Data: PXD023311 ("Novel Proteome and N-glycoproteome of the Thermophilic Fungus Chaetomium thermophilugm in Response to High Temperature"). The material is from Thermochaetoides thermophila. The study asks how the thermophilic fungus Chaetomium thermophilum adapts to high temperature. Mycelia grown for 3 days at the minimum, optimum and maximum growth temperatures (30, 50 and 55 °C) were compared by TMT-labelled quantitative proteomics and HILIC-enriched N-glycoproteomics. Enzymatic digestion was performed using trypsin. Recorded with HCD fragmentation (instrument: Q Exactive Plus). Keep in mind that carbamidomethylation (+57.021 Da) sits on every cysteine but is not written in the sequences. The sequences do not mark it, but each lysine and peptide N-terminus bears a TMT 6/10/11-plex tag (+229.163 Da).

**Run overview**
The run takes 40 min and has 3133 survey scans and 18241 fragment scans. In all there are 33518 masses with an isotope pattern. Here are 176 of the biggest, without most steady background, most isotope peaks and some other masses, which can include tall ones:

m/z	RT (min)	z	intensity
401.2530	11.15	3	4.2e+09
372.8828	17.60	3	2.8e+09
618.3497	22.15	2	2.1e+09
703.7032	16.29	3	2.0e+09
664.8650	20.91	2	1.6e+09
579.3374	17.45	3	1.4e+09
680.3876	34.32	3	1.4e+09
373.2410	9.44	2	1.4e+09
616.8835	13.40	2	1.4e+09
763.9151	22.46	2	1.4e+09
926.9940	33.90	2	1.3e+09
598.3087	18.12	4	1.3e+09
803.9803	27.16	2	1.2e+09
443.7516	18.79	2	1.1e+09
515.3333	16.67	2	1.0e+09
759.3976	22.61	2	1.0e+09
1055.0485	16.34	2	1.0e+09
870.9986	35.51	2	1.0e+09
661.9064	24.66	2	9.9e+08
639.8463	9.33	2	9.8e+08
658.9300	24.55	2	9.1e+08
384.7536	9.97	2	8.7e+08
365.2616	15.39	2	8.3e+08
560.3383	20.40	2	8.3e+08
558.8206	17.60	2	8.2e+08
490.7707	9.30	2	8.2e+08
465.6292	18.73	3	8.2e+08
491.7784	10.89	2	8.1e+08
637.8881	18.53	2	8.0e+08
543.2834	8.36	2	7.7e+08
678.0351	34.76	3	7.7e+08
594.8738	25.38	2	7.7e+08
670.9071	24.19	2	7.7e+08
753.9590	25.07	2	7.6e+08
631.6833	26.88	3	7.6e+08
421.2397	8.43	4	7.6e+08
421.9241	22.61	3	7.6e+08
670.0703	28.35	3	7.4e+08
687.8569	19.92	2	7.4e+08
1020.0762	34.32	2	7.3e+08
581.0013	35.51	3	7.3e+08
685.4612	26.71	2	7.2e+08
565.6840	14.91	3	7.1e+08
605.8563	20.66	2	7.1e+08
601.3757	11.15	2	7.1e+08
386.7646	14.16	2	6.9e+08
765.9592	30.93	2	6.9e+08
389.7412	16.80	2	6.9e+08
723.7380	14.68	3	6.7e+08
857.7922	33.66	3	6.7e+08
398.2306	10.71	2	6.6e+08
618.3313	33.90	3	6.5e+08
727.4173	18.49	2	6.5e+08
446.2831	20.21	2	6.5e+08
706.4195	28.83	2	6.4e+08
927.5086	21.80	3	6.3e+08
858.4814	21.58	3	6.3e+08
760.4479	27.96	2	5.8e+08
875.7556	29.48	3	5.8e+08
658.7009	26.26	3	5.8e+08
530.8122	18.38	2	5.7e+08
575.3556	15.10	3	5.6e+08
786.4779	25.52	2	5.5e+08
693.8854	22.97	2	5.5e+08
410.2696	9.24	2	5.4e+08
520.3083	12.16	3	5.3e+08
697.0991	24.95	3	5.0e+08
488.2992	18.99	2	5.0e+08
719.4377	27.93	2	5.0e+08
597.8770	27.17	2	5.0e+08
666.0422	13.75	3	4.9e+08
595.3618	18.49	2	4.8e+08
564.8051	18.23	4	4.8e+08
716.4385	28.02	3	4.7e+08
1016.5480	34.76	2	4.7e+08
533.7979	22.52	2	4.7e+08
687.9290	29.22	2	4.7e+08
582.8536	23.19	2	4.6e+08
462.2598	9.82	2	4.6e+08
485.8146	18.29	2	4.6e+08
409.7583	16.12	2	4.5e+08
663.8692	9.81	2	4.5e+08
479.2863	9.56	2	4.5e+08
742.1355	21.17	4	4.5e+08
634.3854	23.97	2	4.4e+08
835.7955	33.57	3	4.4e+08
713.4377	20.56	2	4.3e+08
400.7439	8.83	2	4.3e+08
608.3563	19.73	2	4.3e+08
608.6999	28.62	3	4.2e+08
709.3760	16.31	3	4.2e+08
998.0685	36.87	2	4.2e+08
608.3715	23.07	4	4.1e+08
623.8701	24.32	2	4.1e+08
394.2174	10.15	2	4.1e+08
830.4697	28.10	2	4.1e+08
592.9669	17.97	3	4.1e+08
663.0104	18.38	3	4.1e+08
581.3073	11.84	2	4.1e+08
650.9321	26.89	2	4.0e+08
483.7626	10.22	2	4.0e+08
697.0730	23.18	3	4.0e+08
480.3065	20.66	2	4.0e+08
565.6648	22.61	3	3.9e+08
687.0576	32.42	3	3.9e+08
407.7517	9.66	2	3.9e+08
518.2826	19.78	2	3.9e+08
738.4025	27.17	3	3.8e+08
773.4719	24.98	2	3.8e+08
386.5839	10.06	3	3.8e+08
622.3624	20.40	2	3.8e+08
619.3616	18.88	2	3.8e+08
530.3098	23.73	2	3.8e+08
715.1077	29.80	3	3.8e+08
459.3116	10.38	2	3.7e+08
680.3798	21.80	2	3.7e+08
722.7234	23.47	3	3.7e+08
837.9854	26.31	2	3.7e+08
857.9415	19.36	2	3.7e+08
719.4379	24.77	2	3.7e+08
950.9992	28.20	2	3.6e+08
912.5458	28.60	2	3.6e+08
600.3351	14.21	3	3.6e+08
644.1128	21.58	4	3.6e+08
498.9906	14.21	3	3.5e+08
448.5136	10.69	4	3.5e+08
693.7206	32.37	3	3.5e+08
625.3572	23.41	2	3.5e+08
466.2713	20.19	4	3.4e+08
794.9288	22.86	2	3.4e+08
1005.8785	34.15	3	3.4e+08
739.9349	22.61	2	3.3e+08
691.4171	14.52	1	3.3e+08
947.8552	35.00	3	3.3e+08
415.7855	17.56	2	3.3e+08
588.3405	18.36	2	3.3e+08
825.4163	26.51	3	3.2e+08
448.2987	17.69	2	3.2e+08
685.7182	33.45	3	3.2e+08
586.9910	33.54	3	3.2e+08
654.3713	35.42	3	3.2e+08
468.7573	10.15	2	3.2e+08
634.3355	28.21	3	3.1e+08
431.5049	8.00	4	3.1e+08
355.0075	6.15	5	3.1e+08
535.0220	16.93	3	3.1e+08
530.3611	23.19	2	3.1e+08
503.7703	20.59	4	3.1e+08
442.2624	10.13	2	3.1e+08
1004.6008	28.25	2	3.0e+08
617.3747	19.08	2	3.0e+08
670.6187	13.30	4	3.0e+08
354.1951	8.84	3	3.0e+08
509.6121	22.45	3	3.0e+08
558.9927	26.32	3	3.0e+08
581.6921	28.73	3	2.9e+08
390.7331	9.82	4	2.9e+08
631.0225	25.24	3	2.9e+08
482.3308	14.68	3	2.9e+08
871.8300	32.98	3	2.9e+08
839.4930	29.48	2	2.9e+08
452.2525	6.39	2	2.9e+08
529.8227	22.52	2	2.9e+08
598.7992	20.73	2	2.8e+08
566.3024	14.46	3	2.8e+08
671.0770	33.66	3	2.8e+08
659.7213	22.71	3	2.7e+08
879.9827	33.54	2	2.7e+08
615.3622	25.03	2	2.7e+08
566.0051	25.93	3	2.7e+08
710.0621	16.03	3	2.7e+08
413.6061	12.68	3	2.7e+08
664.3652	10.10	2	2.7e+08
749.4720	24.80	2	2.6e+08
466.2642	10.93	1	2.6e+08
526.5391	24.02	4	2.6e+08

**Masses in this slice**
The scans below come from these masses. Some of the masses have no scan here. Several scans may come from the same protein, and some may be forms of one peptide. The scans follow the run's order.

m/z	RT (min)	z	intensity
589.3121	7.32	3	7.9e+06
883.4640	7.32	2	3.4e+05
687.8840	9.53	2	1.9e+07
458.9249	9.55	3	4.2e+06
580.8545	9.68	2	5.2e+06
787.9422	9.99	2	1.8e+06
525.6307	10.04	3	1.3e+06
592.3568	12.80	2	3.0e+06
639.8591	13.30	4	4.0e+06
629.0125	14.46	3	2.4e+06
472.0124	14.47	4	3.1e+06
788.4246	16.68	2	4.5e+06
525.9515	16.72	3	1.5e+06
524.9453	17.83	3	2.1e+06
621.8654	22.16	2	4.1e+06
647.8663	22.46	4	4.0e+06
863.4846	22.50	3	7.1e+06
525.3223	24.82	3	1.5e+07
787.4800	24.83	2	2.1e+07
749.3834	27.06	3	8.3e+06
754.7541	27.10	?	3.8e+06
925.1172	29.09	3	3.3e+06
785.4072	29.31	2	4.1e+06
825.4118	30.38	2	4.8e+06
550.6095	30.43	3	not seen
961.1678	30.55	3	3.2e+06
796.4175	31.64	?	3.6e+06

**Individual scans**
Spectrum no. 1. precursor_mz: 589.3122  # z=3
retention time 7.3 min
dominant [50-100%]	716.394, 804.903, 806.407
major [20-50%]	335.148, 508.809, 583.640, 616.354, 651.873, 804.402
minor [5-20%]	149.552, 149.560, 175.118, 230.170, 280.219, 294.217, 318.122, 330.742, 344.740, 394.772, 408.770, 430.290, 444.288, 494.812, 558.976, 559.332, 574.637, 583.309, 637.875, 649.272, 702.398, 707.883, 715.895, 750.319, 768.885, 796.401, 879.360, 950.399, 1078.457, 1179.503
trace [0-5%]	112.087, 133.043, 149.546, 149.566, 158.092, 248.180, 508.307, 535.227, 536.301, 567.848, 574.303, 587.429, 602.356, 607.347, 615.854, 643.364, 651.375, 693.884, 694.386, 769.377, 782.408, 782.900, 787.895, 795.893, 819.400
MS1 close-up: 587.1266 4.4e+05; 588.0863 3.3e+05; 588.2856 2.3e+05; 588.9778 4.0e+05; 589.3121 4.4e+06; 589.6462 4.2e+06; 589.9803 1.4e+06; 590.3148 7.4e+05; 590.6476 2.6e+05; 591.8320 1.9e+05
Leading candidate: KTQAETNAECR
Confidence in the match: 99%
From: Mannosyltransferase-like protein (CTHT_0065620, G0SGA4, Chaetomium thermophilum)
Matched peaks:
ion	m/z
b9++	716.39
y2+	335.15
b7++	616.35
prec-NH3+++	583.64
b8++	651.87
b5++	508.81
prec-H2O+++	583.31
b3++	408.77
y6+	750.32
y1+	175.12
y8+	950.40
y2-NH3+	318.12
y7+	879.36
whole tag	230.17
b10++	796.40
b6++	559.33
b4++	444.29
y10+	1179.50
b1++	294.22
b9-NH3++	707.88
y5+	649.27
b2++	344.74
y9+	1078.46
y4+	535.23
y1-NH3+	158.09
Imm-C(cam)	133.04
b1+	587.43
Imm-R-NH3	112.09
b8-NH3++	643.36
b7-H2O++	607.35
b10-NH3++	787.90

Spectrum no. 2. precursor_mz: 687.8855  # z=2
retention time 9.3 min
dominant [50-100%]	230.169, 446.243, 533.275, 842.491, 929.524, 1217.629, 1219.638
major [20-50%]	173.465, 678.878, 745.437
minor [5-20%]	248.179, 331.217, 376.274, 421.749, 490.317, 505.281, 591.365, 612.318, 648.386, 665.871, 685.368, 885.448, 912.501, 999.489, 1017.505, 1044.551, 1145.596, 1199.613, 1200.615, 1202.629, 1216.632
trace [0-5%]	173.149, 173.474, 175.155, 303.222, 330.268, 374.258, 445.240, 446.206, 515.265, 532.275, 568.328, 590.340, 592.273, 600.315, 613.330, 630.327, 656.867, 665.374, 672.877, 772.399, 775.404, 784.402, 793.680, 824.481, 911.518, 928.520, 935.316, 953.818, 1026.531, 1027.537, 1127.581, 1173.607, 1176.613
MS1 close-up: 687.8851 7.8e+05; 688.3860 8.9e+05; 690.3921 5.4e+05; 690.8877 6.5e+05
Leading candidate: TDSPPGTNK
Confidence in the match: 99%
From: Putative cell wall protein (CTHT_0072510, G0SFX7, Chaetomium thermophilum)
Matched peaks:
ion	m/z
b2+	446.24
y6+	842.49
y7+	929.52
b3+	533.28
whole tag	230.17
y5+	745.44
prec-H2O++	678.88
y6++	421.75
y1+	376.27
b1+	331.22
y8+	1044.55
a3+	505.28
y2+	490.32
y4+	648.39
b8+	999.49
y3+	591.37
b7+	885.45
b4-H2O+	612.32
y7-NH3+	912.50
b4+	630.33
a1+	303.22
y7-H2O+	911.52
b6+	784.40
b3-H2O+	515.27
y8-H2O+ 13C	1027.54
y6-H2O+	824.48
y8-H2O+	1026.53

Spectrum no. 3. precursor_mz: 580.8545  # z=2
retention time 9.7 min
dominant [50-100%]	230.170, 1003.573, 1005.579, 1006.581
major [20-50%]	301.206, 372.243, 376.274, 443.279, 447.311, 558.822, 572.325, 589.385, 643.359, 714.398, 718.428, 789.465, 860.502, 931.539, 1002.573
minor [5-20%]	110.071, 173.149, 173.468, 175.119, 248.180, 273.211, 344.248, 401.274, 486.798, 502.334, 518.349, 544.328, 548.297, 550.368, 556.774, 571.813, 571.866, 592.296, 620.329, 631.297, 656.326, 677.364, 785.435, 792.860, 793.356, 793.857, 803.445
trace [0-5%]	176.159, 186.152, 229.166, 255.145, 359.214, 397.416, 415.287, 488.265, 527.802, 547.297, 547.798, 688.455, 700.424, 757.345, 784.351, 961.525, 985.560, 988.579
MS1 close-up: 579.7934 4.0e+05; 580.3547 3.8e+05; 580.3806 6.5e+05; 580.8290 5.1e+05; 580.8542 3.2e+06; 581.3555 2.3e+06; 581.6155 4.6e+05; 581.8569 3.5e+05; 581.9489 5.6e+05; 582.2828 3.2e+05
Leading candidate: AAAEAAAK
Confidence in the match: 99%
From: Translation initiation factor 4B-like protein (CTHT_0026950, G0S6U9, Chaetomium thermophilum)
Matched peaks:
ion	m/z
whole tag	230.17
y7+	860.50
b4+	572.33
y4+	589.39
b1+	301.21
y2+	447.31
y1+	376.27
y6+	789.47
b5+	643.36
b2+	372.24
b6+	714.40
y5+	718.43
b3+	443.28
b7+	785.44
y3+	518.35
a1+	273.21
a2+	344.25
a4+	544.33
a3+	415.29
y5-H2O+	700.42

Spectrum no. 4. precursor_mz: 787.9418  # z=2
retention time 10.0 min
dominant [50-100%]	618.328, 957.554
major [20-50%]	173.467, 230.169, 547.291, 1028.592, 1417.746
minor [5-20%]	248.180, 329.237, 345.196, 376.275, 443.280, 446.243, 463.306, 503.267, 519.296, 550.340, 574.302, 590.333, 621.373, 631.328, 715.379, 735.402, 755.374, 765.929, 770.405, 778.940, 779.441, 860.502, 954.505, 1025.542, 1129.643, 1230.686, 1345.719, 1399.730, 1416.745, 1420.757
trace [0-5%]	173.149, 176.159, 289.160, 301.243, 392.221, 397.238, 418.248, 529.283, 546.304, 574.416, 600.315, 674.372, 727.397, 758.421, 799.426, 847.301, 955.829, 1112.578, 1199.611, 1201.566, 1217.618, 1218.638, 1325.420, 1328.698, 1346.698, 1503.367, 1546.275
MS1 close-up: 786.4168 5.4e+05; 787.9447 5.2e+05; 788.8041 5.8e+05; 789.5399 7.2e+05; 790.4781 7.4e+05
Leading candidate: DTTAPAPAASSK
Confidence in the match: 99%
From: Translation initiation factor 4B-like protein (CTHT_0026950, G0S6U9, Chaetomium thermophilum)
Matched peaks:
ion	m/z
y8+	957.55
b4+	618.33
whole tag	230.17
b3+	547.29
y9+	1028.59
a4+	590.33
prec-H2O++ 13C	779.44
y1+	376.28
b1+	345.20
prec-H2O++	778.94
y4+	621.37
y3+	550.34
b2+	446.24
y10+	1129.64
y7+	860.50
y11+	1230.69
a3+	519.30
y2+	463.31
b9+	1025.54
b5+	715.38
b8+	954.51
b4-H2O+	600.32
a2+	418.25
b10+	1112.58
b11+	1199.61
b3-H2O+	529.28

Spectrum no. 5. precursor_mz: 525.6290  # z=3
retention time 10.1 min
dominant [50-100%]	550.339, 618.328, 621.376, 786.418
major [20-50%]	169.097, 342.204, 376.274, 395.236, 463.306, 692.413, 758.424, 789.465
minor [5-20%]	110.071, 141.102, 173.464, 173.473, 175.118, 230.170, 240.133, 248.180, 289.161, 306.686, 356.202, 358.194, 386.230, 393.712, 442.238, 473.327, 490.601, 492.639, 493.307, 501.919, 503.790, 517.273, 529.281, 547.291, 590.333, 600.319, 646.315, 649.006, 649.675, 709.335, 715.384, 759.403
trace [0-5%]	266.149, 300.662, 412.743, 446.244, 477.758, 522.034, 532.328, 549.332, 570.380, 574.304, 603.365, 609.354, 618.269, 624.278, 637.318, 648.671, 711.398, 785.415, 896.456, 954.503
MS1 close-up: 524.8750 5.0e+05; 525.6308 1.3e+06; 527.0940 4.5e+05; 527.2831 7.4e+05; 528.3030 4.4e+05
Same neutral mass as scan 4, in a different charge state and at about the same time. Shared peaks include scan 4's b3+, b4+, b5+, b8+, y1+, y2+, y3+ and y4+.
Leading candidate: DTTAPAPAASSK
Confidence in the match: 99%
From: Translation initiation factor 4B-like protein (CTHT_0026950, G0S6U9, Chaetomium thermophilum)
Matched peaks:
ion	m/z
b6+	786.42
b4+	618.33
y3+	550.34
y4+	621.38
y5+	692.41
y2+	463.31
y6+	789.47
AP internal	169.10
y6++	395.24
y1+	376.27
a6+	758.42
whole tag	230.17
AP-CO internal	141.10
b3+	547.29
b5+	715.38
APA internal	240.13
a4+	590.33
b4-H2O+	600.32
b3-H2O+	529.28
y6-H2O++	386.23
b2+	446.24
y3-H2O+	532.33
b8+	954.50
PAP internal	266.15
y4-H2O+	603.37

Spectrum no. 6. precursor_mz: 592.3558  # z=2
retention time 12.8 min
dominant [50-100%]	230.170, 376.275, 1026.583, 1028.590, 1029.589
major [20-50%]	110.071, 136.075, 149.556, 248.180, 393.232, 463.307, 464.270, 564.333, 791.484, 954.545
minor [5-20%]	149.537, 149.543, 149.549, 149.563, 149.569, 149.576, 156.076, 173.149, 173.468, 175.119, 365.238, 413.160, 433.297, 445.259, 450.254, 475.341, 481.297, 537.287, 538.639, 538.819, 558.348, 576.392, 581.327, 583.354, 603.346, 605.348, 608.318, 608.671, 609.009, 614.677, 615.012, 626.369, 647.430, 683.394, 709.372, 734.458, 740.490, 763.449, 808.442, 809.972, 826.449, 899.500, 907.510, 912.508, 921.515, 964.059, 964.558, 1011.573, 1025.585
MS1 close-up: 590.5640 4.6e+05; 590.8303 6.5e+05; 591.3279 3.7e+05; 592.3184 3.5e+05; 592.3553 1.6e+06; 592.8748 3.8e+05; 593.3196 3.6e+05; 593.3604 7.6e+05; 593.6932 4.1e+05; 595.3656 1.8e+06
Leading candidate: YGSATVK
Confidence in the match: 99%
From: D-lactate dehydrogenase (cytochrome) (CTHT_0020690, G0S3E2, Chaetomium thermophilum)
Matched peaks:
ion	m/z
whole tag	230.17
y1+	376.28
y6+	791.48
Imm-Y	136.08
b1+	393.23
b5+	709.37
b6+	808.44
a1+	365.24
b4+	608.32
y2+	475.34
y5+	734.46
prec-H2O++	583.35
y3+	576.39
y4+	647.43
b3+	537.29
b2+	450.25

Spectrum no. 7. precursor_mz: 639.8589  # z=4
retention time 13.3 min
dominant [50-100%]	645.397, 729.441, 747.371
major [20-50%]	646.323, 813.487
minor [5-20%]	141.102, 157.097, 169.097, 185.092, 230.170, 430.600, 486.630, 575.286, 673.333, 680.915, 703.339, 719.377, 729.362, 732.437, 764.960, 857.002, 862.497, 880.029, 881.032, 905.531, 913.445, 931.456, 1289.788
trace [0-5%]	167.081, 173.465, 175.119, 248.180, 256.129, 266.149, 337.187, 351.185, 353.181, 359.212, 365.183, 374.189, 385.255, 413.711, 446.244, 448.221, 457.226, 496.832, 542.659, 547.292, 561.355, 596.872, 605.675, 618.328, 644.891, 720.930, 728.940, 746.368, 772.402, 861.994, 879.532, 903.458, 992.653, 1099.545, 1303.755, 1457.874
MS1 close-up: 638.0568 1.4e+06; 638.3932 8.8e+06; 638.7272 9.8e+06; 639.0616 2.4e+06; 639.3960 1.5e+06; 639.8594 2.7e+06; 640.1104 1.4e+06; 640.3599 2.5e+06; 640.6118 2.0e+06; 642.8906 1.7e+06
Leading candidate: ESEATPSPAPAPAEHKIPIR
Confidence in the match: 99%
From: Translation initiation factor 4B-like protein (CTHT_0026950, G0S6U9, Chaetomium thermophilum)
Matched peaks:
ion	m/z
y11++	729.44
b5+	747.37
y9++	645.40
y13++	813.49
b4+	646.32
y12++	764.96
b3+	575.29
b7+	931.46
b5-H2O+	729.36
y9+++	430.60
PA internal	169.10
PA-CO internal	141.10
y14++	857.00
y11+++	486.63
y10++	680.92
y15++	905.53
a5+	719.38
b7-H2O+	913.45
PS internal	185.09
PS-CO internal	157.10
y9+	1289.79
whole tag	230.17
PSPA internal	353.18
PS-H2O internal	167.08
a7+	903.46
y6++	496.83
a4+	618.33
y3+	385.26
b1+	359.21
b9+	1099.55
y1+	175.12
PAPA internal	337.19
y6+	992.65
y11-NH3++	720.93
b2+	446.24
y7++	561.36
y13+++	542.66
a3+	547.29
PAP internal	266.15
y11+	1457.87
y8++	596.87
SPA internal	256.13

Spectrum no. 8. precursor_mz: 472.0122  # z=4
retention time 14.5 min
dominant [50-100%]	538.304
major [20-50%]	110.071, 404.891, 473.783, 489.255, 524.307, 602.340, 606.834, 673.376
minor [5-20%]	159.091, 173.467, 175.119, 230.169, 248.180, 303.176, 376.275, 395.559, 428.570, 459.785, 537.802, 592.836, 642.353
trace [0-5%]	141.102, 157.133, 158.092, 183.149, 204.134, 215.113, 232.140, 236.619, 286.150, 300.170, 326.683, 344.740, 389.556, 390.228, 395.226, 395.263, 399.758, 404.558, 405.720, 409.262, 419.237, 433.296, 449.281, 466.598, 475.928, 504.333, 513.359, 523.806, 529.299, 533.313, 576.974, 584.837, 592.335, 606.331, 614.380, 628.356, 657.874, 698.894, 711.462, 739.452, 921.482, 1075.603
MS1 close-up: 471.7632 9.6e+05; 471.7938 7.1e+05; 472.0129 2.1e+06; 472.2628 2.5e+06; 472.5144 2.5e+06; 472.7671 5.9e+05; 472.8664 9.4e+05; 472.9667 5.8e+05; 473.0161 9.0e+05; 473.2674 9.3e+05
Leading candidate: TKEEEHALWAGR
Confidence in the match: 99%
From: D-lactate dehydrogenase (cytochrome) (CTHT_0020690, G0S3E2, Chaetomium thermophilum)
Matched peaks:
ion	m/z
b5++	538.30
Imm-H	110.07
y4+	489.26
y5+	602.34
b6+++	404.89
b6++	606.83
y6+	673.38
b4++	473.78
y3+	303.18
b7++	642.35
b7+++	428.57
y1+	175.12
whole tag	230.17
Imm-W	159.09
b3++	409.26
y3-NH3+	286.15
y2+	232.14
y1-NH3+	158.09
y2-NH3+	215.11
y4-NH3++	236.62
y7++	405.72
b5+	1075.60
LW internal	300.17
b8++	698.89
b5-H2O++	529.30
b2++	344.74

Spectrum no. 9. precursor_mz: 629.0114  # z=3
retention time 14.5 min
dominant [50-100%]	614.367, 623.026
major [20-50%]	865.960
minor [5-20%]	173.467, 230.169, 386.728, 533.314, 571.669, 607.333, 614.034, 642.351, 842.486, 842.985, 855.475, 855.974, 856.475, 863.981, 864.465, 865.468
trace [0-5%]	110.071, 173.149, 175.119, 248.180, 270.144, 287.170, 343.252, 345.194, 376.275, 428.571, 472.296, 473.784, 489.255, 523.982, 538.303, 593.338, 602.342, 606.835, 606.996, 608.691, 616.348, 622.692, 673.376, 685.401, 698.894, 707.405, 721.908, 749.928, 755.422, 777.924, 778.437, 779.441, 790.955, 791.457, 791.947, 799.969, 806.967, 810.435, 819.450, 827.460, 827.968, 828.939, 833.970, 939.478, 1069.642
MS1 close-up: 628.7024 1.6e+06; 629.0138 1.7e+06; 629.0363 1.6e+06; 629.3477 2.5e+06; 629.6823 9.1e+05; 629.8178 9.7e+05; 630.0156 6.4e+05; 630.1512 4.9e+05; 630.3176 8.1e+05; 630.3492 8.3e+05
Same neutral mass as scan 8, in a different charge state and at about the same time. Recurring here: that scan's b5++, b6++, b7++, b8++, y1+, y4+, y5+ and y6+.
Leading candidate: TKEEEHALWAGR
Confidence in the match: 90%
From: D-lactate dehydrogenase (cytochrome) (CTHT_0020690, G0S3E2, Chaetomium thermophilum)
Matched peaks:
ion	m/z
b11++ 13C	856.48
whole tag	230.17
b11++	855.97
b7++	642.35
b8++	698.89
y6+	673.38
b6++	606.84
y7+	810.44
b5++	538.30
y5+	602.34
y4+	489.26
Imm-H	110.07
y1+	175.12
b10++ 13C	827.97
b4++	473.78
y11++	777.92
b10++	827.46
y8+	939.48

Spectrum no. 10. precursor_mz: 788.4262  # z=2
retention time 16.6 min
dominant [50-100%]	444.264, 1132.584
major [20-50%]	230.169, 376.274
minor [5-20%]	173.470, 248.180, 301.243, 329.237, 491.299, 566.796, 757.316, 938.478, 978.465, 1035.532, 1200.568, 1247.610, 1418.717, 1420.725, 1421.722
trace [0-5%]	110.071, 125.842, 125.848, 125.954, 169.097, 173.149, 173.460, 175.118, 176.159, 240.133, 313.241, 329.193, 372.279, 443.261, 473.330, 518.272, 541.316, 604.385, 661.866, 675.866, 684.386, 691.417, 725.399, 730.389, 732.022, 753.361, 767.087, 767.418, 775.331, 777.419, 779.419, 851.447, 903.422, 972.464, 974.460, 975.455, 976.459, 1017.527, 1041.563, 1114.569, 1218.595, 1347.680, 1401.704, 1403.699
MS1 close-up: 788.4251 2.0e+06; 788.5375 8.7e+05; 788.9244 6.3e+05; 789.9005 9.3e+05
Leading candidate: VDPPSCSLDK
Confidence in the match: 99%
From: Putative cell wall protein (CTHT_0072510, G0SFX7, Chaetomium thermophilum)
Matched peaks:
ion	m/z
b2+	444.26
y8+	1132.58
whole tag	230.17
y1+	376.27
b1+	329.24
y8++	566.80
y7+	1035.53
a1+	301.24
y9+	1247.61
b9+	1200.57
y6+	938.48
y2+	491.30
y8-H2O+	1114.57
y4+	691.42
prec-H2O++	779.42
y5+	851.45
y3+	604.39
b3+	541.32
y7++	518.27
y7-H2O+	1017.53
b7+	972.46
b5+	725.40

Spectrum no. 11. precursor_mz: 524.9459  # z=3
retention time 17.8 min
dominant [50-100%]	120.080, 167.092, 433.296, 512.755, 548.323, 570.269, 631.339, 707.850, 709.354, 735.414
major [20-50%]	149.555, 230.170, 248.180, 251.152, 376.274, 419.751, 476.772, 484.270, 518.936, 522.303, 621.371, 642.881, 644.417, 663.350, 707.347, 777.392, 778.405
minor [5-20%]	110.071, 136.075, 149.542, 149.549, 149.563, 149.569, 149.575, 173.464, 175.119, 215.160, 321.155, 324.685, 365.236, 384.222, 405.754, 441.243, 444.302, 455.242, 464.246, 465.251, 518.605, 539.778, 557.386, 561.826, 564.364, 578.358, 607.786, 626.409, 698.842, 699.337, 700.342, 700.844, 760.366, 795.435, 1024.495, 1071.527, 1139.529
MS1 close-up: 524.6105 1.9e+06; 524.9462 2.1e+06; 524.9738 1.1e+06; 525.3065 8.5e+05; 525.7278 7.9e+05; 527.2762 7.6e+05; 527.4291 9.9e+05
Leading candidate: RDFFNDDGK isolated at M+1
Confidence in the match: 99%
From: Translation initiation factor 4B-like protein (CTHT_0026950, G0S6U9, Chaetomium thermophilum)
Matched peaks:
ion	m/z
y2+	433.30
b6++	512.76
y3+	548.32
Imm-F	120.08
b7++	570.27
b3-NH3+	631.34
whole tag	230.17
b2++	251.15
y1+	376.27
y4+	663.35
prec-NH3+++	518.94
b2-NH3+	484.27
b4-NH3+	778.41
y5+	777.39
b5++	455.24
prec-H2O+++	518.61
b6+	1024.50
y7+	1071.53
y5-NH3+	760.37
b3++	324.69
b4+	795.44
b7+	1139.53

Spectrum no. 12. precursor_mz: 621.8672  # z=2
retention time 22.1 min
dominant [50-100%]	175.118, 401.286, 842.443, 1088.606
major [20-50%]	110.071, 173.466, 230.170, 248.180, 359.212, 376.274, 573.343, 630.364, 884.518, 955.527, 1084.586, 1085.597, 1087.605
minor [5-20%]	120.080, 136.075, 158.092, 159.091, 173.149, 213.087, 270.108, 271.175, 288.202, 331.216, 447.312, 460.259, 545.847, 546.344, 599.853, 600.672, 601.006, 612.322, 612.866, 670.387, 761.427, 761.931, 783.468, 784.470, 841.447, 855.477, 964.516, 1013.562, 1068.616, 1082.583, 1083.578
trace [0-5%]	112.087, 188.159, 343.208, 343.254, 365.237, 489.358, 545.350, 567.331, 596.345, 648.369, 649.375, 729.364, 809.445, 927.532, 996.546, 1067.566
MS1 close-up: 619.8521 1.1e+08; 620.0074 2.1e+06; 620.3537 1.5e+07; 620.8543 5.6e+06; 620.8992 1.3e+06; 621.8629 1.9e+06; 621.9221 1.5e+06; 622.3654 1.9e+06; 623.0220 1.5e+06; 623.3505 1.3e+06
Leading candidate: ETIGPDILR
Confidence in the match: 99%
From: D-lactate dehydrogenase (cytochrome) (CTHT_0020690, G0S3E2, Chaetomium thermophilum)
Matched peaks:
ion	m/z
b6+	842.44
y1+	175.12
y3+	401.29
whole tag	230.17
b7+	955.53
y8+	884.52
b3+	573.34
b1+	359.21
b4+	630.36
b2+	460.26
y6+	670.39
b8+	1068.62
y2-NH3+	271.18
prec-H2O++	612.87
y7+	783.47
GPD internal	270.11
a1+	331.22
y1-NH3+	158.09
PD internal	213.09
y2+	288.20
Imm-R-NH3	112.09
a3+	545.35
a7+	927.53

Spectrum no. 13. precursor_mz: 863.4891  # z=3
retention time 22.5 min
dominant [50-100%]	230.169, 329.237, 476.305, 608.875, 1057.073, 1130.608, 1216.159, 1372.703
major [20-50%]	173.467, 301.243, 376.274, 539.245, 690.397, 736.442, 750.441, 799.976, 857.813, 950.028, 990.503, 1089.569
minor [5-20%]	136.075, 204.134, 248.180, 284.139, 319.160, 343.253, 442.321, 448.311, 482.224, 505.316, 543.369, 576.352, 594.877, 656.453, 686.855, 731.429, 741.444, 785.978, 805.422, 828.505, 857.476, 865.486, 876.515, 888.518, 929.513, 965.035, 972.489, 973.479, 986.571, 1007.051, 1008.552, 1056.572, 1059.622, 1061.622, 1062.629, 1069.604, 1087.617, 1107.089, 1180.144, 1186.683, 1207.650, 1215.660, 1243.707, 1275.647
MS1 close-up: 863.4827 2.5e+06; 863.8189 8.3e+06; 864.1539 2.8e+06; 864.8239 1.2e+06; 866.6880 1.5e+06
Leading candidate: VFPSAQKPWVQGDNAEK
Confidence in the match: 90%
From: Uncharacterized protein (CTHT_0040850, G0SA34, Chaetomium thermophilum)
Matched peaks:
ion	m/z
whole tag	230.17
y15++	1057.07
b7++	608.88
b1+	329.24
b2+	476.31
y10+	1372.70
y16++	1130.61
y4+	690.40
y7+	990.50
b10++	799.98
prec-NH3+++	857.81
b9++	750.44
y1+	376.27
a1+	301.24
b13++	950.03
y8+	1089.57
PSAQK internal	741.44
y11++	865.49
y7-NH3+	973.48
y2+	505.32
a2+	448.31
b16++	1107.09
prec-H2O+++	857.48
y3+	576.35
y14++	1008.55
b14++	1007.05
y13++	965.04
b5+	731.43
y5+	805.42
PW internal	284.14
y12++	929.51
y10++	686.86
y7-H2O+	972.49
y9+	1275.65

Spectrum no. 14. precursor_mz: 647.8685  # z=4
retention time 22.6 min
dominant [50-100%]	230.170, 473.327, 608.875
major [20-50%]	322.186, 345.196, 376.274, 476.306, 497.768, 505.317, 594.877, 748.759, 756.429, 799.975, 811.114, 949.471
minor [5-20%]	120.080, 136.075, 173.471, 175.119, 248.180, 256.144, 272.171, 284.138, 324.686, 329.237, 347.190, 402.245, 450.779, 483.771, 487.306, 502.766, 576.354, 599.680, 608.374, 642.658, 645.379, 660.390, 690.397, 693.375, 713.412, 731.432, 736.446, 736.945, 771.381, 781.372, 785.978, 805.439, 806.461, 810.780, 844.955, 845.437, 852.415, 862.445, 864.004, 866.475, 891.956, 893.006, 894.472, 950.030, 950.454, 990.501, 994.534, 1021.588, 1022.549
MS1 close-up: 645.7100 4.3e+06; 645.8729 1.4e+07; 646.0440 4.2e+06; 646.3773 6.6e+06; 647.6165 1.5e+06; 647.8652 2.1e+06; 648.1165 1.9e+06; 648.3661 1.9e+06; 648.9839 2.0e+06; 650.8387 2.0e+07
Same neutral mass as scan 13, at another charge and at about the same time. Shared peaks include scan 13's b7++, b10++, b13++, y1+, y2+, y3+, y4+ and y7+.
Leading candidate: VFPSAQKPWVQGDNAEK
Confidence in the match: 90%
From: Uncharacterized protein (CTHT_0040850, G0SA34, Chaetomium thermophilum)
Matched peaks:
ion	m/z
b7++	608.88
whole tag	230.17
y1+	376.27
y2+	505.32
b10++	799.98
b2+	476.31
y6+	862.45
y3+	576.35
b1+	329.24
b11++	864.00
y4+	690.40
Imm-F	120.08
b5-H2O+	713.41
y7+	990.50
b4+	660.39
y2-H2O+	487.31
b13++	950.03
b5+	731.43

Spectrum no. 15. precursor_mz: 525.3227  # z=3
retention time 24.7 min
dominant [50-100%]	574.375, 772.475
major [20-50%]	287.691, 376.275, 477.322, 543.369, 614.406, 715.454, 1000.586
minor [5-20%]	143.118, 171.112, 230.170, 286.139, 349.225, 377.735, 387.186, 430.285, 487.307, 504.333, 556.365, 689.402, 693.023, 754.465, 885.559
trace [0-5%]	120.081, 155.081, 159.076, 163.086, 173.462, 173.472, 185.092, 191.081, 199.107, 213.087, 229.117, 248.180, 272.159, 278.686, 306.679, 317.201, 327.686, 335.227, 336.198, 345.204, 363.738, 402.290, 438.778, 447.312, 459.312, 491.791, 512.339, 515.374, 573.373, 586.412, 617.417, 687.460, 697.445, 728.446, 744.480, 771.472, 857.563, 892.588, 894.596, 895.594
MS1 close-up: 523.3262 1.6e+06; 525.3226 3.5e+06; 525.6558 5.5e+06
Leading candidate: SLLATGLDPTK
Confidence in the match: 99%
From: Putative cell wall protein (CTHT_0072510, G0SFX7, Chaetomium thermophilum)
Matched peaks:
ion	m/z
y3+	574.38
b6+	772.48
b3+	543.37
b4+	614.41
y2+	477.32
y3++	287.69
y1+	376.28
b8+	1000.59
b5+	715.45
y4+	689.40
b2+	430.29
b6-H2O+	754.47
whole tag	230.17
GL internal	171.11
b7+	885.56
TGLD internal	387.19
y3-H2O+	556.37
GL-CO internal	143.12
GLD internal	286.14
b1+	317.20
a3+	515.37
y2-H2O+	459.31
a7+	857.56
y4++	345.20
LD internal	229.12
DP-CO internal	185.09
y4-H2O++	336.20
a4+	586.41
TG internal	159.08
b5-H2O+	697.45
a5+	687.46
a2+	402.29
TGL internal	272.16
DP internal	213.09
PT internal	199.11
y3-H2O++	278.69
a6+	744.48

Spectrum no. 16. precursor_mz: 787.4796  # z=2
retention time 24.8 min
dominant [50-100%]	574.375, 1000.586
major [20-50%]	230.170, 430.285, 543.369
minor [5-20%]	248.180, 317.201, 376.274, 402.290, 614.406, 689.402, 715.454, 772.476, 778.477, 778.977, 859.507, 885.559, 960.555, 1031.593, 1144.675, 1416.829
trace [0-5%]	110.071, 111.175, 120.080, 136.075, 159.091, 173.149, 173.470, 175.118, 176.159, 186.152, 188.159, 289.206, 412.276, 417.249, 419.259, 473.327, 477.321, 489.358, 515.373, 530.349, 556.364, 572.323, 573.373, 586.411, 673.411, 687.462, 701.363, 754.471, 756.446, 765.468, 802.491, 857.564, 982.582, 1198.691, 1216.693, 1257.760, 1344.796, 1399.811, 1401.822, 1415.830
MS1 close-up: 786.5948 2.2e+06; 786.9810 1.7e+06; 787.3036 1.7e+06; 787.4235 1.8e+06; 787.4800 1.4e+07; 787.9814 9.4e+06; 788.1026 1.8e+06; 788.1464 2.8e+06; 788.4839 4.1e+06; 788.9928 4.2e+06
Same neutral mass as scan 15, at another charge and at about the same time. Shared peaks include scan 15's b5+, b6+, b7+, b8+, y1+, y2+, y3+ and y4+.
Leading candidate: SLLATGLDPTK
Confidence in the match: 99%
From: Putative cell wall protein (CTHT_0072510, G0SFX7, Chaetomium thermophilum)
Matched peaks:
ion	m/z
y3+	574.38
b8+	1000.59
whole tag	230.17
b3+	543.37
b2+	430.29
b4+	614.41
y1+	376.27
b1+	317.20
y8+	1031.59
b5+	715.45
y7+	960.56
b6+	772.48
y6+	859.51
y4+	689.40
b7+	885.56
prec-H2O++ 13C	778.98
a2+	402.29
y9+	1144.68
prec-H2O++	778.48
a3+	515.37
y2+	477.32
y10+	1257.76
y3-H2O+	556.36
b8-H2O+	982.58
a1+	289.21
y5+	802.49
a5+	687.46
a7+	857.56
b6-H2O+	754.47
b2-H2O+	412.28
b10+	1198.69
a4+	586.41

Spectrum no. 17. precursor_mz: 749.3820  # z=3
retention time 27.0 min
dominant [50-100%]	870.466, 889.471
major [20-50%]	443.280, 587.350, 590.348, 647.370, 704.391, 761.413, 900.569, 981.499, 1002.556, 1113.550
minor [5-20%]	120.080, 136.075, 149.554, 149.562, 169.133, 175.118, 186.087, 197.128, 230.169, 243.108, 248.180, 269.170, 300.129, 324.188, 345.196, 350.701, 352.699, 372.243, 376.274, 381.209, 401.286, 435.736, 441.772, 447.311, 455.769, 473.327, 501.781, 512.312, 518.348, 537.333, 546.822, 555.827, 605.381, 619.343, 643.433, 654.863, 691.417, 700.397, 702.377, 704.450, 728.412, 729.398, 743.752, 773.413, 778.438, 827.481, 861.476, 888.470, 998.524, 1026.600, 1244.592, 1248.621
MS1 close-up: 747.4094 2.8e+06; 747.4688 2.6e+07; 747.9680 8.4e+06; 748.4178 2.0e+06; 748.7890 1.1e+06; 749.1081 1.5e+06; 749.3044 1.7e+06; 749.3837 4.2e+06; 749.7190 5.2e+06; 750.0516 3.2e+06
Leading candidate: AAAFGGGQLMDQPADADLIR
Confidence in the match: 99%
From: Protein phosphatase (CTHT_0060920, G0SF61, Chaetomium thermophilum)
Matched peaks:
ion	m/z
y8+	870.47
b8+	889.47
y10+	1113.55
b4+	590.35
b5+	647.37
y5+	587.35
b6+	704.39
b3+	443.28
y9-NH3+	981.50
b7+	761.41
b9+	1002.56
y11+	1244.59
whole tag	230.17
y3+	401.29
y7+	773.41
a8+	861.48
y9+	998.52
y1+	175.12
y6+	702.38
GQ internal	186.09
y8++	435.74
b11+	1248.62
Imm-F	120.08
GGQ internal	243.11
b2+	372.24
GGGQ internal	300.13

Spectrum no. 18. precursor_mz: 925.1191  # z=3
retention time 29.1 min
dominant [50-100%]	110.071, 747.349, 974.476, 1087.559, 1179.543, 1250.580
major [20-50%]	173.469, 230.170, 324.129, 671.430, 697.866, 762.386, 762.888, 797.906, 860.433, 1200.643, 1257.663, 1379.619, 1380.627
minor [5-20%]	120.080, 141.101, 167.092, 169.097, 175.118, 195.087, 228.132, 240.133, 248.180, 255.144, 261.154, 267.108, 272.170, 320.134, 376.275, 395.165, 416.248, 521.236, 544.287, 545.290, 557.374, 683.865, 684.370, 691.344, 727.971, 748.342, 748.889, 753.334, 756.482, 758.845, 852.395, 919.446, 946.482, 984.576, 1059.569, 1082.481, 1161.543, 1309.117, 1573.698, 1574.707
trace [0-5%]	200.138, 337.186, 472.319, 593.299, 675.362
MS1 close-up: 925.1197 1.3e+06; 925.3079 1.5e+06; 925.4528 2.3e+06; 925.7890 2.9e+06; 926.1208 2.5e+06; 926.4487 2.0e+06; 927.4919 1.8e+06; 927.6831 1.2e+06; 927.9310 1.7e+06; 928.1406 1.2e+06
Leading candidate: WESDINLIGHEAPTEVCSFSPR
Confidence in the match: 99%
From: Protein HIR (CTHT_0040880, G0SA37, Chaetomium thermophilum)
Matched peaks:
ion	m/z
y10+	1179.54
b6+	974.48
b4+	747.35
y11+	1250.58
b7+	1087.56
Imm-H	110.07
b9+	1257.66
b11++ 13C	762.89
b11++	762.39
b8+	1200.64
whole tag	230.17
y12+ 13C	1380.63
b5+	860.43
y12+	1379.62
b12++	797.91
b10++	697.87
GHE internal	324.13
y14+ 13C	1574.71
GH internal	195.09
y14+	1573.70
GH-CO internal	167.09
HE internal	267.11
a7+	1059.57
AP internal	169.10
y7+	852.40
b2+	545.29
prec-NH3+++	919.45
y9+	1082.48
y13++	758.85
y2+	272.17
Imm-F	120.08
y1+	175.12
GHEA internal	395.17
y6+	753.33
AP-CO internal	141.10
b1+	416.25
y2-NH3+	255.14
y10-H2O+	1161.54
IN internal	228.13
a6+	946.48
y5+	593.30
IN-CO internal	200.14

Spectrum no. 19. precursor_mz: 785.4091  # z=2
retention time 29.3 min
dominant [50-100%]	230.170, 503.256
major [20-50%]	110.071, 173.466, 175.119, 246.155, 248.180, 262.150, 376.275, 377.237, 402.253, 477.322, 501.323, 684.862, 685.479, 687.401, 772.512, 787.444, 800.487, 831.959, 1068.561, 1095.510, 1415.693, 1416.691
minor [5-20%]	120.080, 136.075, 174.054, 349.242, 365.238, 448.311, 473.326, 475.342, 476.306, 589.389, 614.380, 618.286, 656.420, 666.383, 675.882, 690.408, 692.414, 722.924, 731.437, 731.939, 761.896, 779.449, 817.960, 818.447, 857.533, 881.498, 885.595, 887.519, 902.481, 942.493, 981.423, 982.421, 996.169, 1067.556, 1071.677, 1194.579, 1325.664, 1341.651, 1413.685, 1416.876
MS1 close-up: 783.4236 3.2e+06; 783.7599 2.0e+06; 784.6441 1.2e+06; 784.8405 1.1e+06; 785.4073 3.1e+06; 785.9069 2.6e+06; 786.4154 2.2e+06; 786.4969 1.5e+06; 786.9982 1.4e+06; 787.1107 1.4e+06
Leading candidate: FVLSFEDGAEAR
Confidence in the match: 99%
From: Uncharacterized protein (CTHT_0032730, G0S596, Chaetomium thermophilum)
Matched peaks:
ion	m/z
whole tag	230.17
y5+	503.26
b1+	377.24
y2+	246.16
y1+	175.12
b2+	476.31
Imm-F	120.08
a1+	349.24
b3+	589.39
b7+	1067.56
y6+	618.29
y9+	981.42
a2+	448.31

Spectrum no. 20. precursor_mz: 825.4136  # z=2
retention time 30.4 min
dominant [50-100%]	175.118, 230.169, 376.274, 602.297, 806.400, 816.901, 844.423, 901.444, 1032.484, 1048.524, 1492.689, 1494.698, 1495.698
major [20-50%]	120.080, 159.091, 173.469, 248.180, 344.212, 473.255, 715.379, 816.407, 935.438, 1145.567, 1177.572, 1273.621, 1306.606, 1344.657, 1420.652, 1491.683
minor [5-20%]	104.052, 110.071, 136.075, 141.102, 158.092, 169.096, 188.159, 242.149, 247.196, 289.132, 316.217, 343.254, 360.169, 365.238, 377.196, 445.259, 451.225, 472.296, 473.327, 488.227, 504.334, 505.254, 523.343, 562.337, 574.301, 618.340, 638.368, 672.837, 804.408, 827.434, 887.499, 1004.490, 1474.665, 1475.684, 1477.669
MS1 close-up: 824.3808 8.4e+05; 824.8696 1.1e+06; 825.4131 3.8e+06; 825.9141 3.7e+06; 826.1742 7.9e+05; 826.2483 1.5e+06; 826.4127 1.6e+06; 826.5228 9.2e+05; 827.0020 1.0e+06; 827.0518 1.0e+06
Leading candidate: NEELEGMLQAMR
Confidence in the match: 99%
From: Mannosyltransferase-like protein (CTHT_0065620, G0SGA4, Chaetomium thermophilum)
Matched peaks:
ion	m/z
whole tag	230.17
prec-NH3++	816.90
y7+	806.40
b7+	1032.48
b6+	901.44
y1+	175.12
b3+	602.30
b5+	844.42
y9+	1048.52
y10+	1177.57
b8+	1145.57
b2+	473.26
prec-H2O++	816.41
b4+	715.38
b1+	344.21
y8+	935.44
y11+	1306.61
b9+	1273.62
b10+	1344.66
y2-NH3+	289.13
a2+	445.26
a7+	1004.49
y3-NH3+	360.17
Imm-M	104.05
y3+	377.20
y5+	618.34
a3+	574.30
y4+	505.25
a1+	316.22
LQ internal	242.15
y1-NH3+	158.09
y4-NH3+	488.23

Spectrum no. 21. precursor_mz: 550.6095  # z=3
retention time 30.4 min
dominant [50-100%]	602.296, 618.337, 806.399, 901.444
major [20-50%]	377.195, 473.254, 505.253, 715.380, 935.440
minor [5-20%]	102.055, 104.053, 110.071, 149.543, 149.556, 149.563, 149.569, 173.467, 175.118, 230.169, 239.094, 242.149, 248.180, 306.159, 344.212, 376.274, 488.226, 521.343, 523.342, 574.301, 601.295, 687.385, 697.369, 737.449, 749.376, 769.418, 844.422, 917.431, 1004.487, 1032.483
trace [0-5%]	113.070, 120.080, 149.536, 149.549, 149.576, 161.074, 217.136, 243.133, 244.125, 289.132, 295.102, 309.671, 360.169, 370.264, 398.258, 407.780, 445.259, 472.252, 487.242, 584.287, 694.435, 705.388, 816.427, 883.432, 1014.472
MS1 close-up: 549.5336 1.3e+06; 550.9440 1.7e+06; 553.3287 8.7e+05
The same neutral mass as scan 20, at another charge and at about the same time. The peaks in common include scan 20's b6+, b7+, y1+, y3+, y4+, y5+, y7+ and y8+.
Leading candidate: NEELEGMLQAMR
Confidence in the match: 99%
From: Mannosyltransferase-like protein (CTHT_0065620, G0SGA4, Chaetomium thermophilum)
Matched peaks:
ion	m/z
b3+	602.30
b6+	901.44
y7+	806.40
y5+	618.34
b4+	715.38
y4+	505.25
b2+	473.25
y3+	377.20
y8+	935.44
Imm-E	102.06
b5+	844.42
b7+	1032.48
Imm-M	104.05
y1+	175.12
y6+	749.38
a3+	574.30
a4+	687.39
y8-H2O+	917.43
y2+	306.16
b1+	344.21
y4-NH3+	488.23
whole tag	230.17
a7+	1004.49
b4-H2O+	697.37
LQ internal	242.15
y4-H2O+	487.24
EL internal	243.13
y2-NH3+	289.13
b6-H2O+	883.43
b7-H2O+	1014.47
y3-NH3+	360.17
a2+	445.26
b3-H2O+	584.29
a5+	816.43
y5++	309.67

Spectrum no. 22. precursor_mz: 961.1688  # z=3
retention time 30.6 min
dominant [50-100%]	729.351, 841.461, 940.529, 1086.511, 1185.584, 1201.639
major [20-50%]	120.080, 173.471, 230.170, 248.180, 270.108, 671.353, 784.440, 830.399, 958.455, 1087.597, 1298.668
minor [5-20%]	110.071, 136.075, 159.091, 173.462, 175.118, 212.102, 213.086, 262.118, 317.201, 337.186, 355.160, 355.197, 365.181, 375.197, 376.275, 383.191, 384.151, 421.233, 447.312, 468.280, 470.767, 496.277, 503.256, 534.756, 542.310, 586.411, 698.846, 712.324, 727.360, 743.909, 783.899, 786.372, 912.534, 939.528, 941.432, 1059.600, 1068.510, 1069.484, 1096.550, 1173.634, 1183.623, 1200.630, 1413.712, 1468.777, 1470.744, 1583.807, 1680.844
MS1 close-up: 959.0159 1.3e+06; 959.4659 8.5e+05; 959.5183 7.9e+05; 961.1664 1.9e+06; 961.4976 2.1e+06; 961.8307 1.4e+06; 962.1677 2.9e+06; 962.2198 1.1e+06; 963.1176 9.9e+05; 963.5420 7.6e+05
Leading candidate: SPQELGVFNPN(+0.98)GLLVQQTPEQAER
Confidence in the match: 98%
From: Uncharacterized protein (CTHT_0040850, G0SA34, Chaetomium thermophilum)
Matched peaks:
ion	m/z
b9+	1201.64
b7+	940.53
y6+	729.35
y9+	1086.51
b6+	841.46
y10+	1185.58
y8+	958.46
y7+	830.40
b8+	1087.60
b5+	784.44
PN(+0.98)G internal	270.11
y11+	1298.67
b4+	671.35
Imm-F	120.08
whole tag	230.17
y1+	175.12
PN(+0.98)GL internal	383.19
y9-NH3+	1069.48
a7+	912.53
FN internal	262.12
PN(+0.98) internal	213.09
y4+	503.26
b12+	1470.74
y13+	1468.78
PN(+0.98)GLL internal	496.28
y15+	1680.84
y3+	375.20
b13+	1583.81
NPN(+0.98)G internal	384.15
b11+	1413.71
y8-NH3+	941.43
b3+	542.31
y6-NH3+	712.32
y9-H2O++	534.76
y9-H2O+	1068.51
b9-H2O+	1183.62
NP internal	212.10
y6++	365.18
b1+	317.20
PQE internal	355.16
y14-NH3++	783.90
a8+	1059.60

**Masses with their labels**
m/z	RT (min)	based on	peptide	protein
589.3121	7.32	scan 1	KTQAETNAECR	Mannosyltransferase-like protein (G0SGA4)
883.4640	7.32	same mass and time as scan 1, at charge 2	KTQAETNAECR	Mannosyltransferase-like protein (G0SGA4)
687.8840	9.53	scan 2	TDSPPGTNK	Putative cell wall protein (G0SFX7)
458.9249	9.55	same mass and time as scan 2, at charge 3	TDSPPGTNK	Putative cell wall protein (G0SFX7)
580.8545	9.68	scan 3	AAAEAAAK	Translation initiation factor 4B-like protein (G0S6U9)
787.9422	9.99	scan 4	DTTAPAPAASSK	Translation initiation factor 4B-like protein (G0S6U9)
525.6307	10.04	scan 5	DTTAPAPAASSK	Translation initiation factor 4B-like protein (G0S6U9)
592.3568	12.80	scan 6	YGSATVK	D-lactate dehydrogenase (cytochrome) (G0S3E2)
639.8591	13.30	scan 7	ESEATPSPAPAPAEHKIPIR	Translation initiation factor 4B-like protein (G0S6U9)
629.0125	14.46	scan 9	TKEEEHALWAGR	D-lactate dehydrogenase (cytochrome) (G0S3E2)
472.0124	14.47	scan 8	TKEEEHALWAGR	D-lactate dehydrogenase (cytochrome) (G0S3E2)
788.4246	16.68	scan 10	VDPPSCSLDK	Putative cell wall protein (G0SFX7)
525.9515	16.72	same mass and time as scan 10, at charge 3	VDPPSCSLDK	Putative cell wall protein (G0SFX7)
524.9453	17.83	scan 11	RDFFNDDGK isolated at M+1	Translation initiation factor 4B-like protein (G0S6U9)
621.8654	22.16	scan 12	ETIGPDILR	D-lactate dehydrogenase (cytochrome) (G0S3E2)
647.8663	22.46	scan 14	VFPSAQKPWVQGDNAEK	Uncharacterized protein (G0SA34)
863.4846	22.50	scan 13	VFPSAQKPWVQGDNAEK	Uncharacterized protein (G0SA34)
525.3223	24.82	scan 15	SLLATGLDPTK	Putative cell wall protein (G0SFX7)
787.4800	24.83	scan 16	SLLATGLDPTK	Putative cell wall protein (G0SFX7)
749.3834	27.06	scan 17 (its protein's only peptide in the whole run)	AAAFGGGQLMDQPADADLIR	Protein phosphatase (G0SF61) (rests on one peptide)
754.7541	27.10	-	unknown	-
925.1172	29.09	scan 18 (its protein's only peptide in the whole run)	WESDINLIGHEAPTEVCSFSPR	Protein HIR (G0SA37) (rests on one peptide)
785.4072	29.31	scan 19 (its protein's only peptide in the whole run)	FVLSFEDGAEAR	Uncharacterized protein (G0S596) (rests on one peptide)
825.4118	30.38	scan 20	NEELEGMLQAMR	Mannosyltransferase-like protein (G0SGA4)
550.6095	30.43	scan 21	NEELEGMLQAMR	Mannosyltransferase-like protein (G0SGA4)
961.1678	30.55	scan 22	SPQELGVFNPN(+0.98)GLLVQQTPEQAER	Uncharacterized protein (G0SA34)
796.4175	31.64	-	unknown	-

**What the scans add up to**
- Scans 1, 20 and 21: 2 peptides of Mannosyltransferase-like protein (CTHT_0065620, G0SGA4, Chaetomium thermophilum). These scans cover residues 83-94 and 123-133 of its 392 residues.
- Scans 2, 10, 15 and 16: 3 peptides of Putative cell wall protein (CTHT_0072510, G0SFX7, Chaetomium thermophilum). These scans cover residues 20-29, 299-307 and 334-344 of its 445 residues.
- Scans 3, 4, 5, 7 and 11: 4 peptides of Translation initiation factor 4B-like protein (CTHT_0026950, G0S6U9, Chaetomium thermophilum). These scans cover residues 190-198, 322-333, 385-392 and 410-429 of its 526 residues.
- Scans 6, 8, 9 and 12: 3 peptides of D-lactate dehydrogenase (cytochrome) (CTHT_0020690, G0S3E2, Chaetomium thermophilum). These scans cover residues 364-370, 389-397 and 416-427 of its 568 residues.
- Scans 13, 14 and 22: 2 peptides of Uncharacterized protein (CTHT_0040850, G0SA34, Chaetomium thermophilum). These scans cover residues 30-53 and 158-174 of its 424 residues.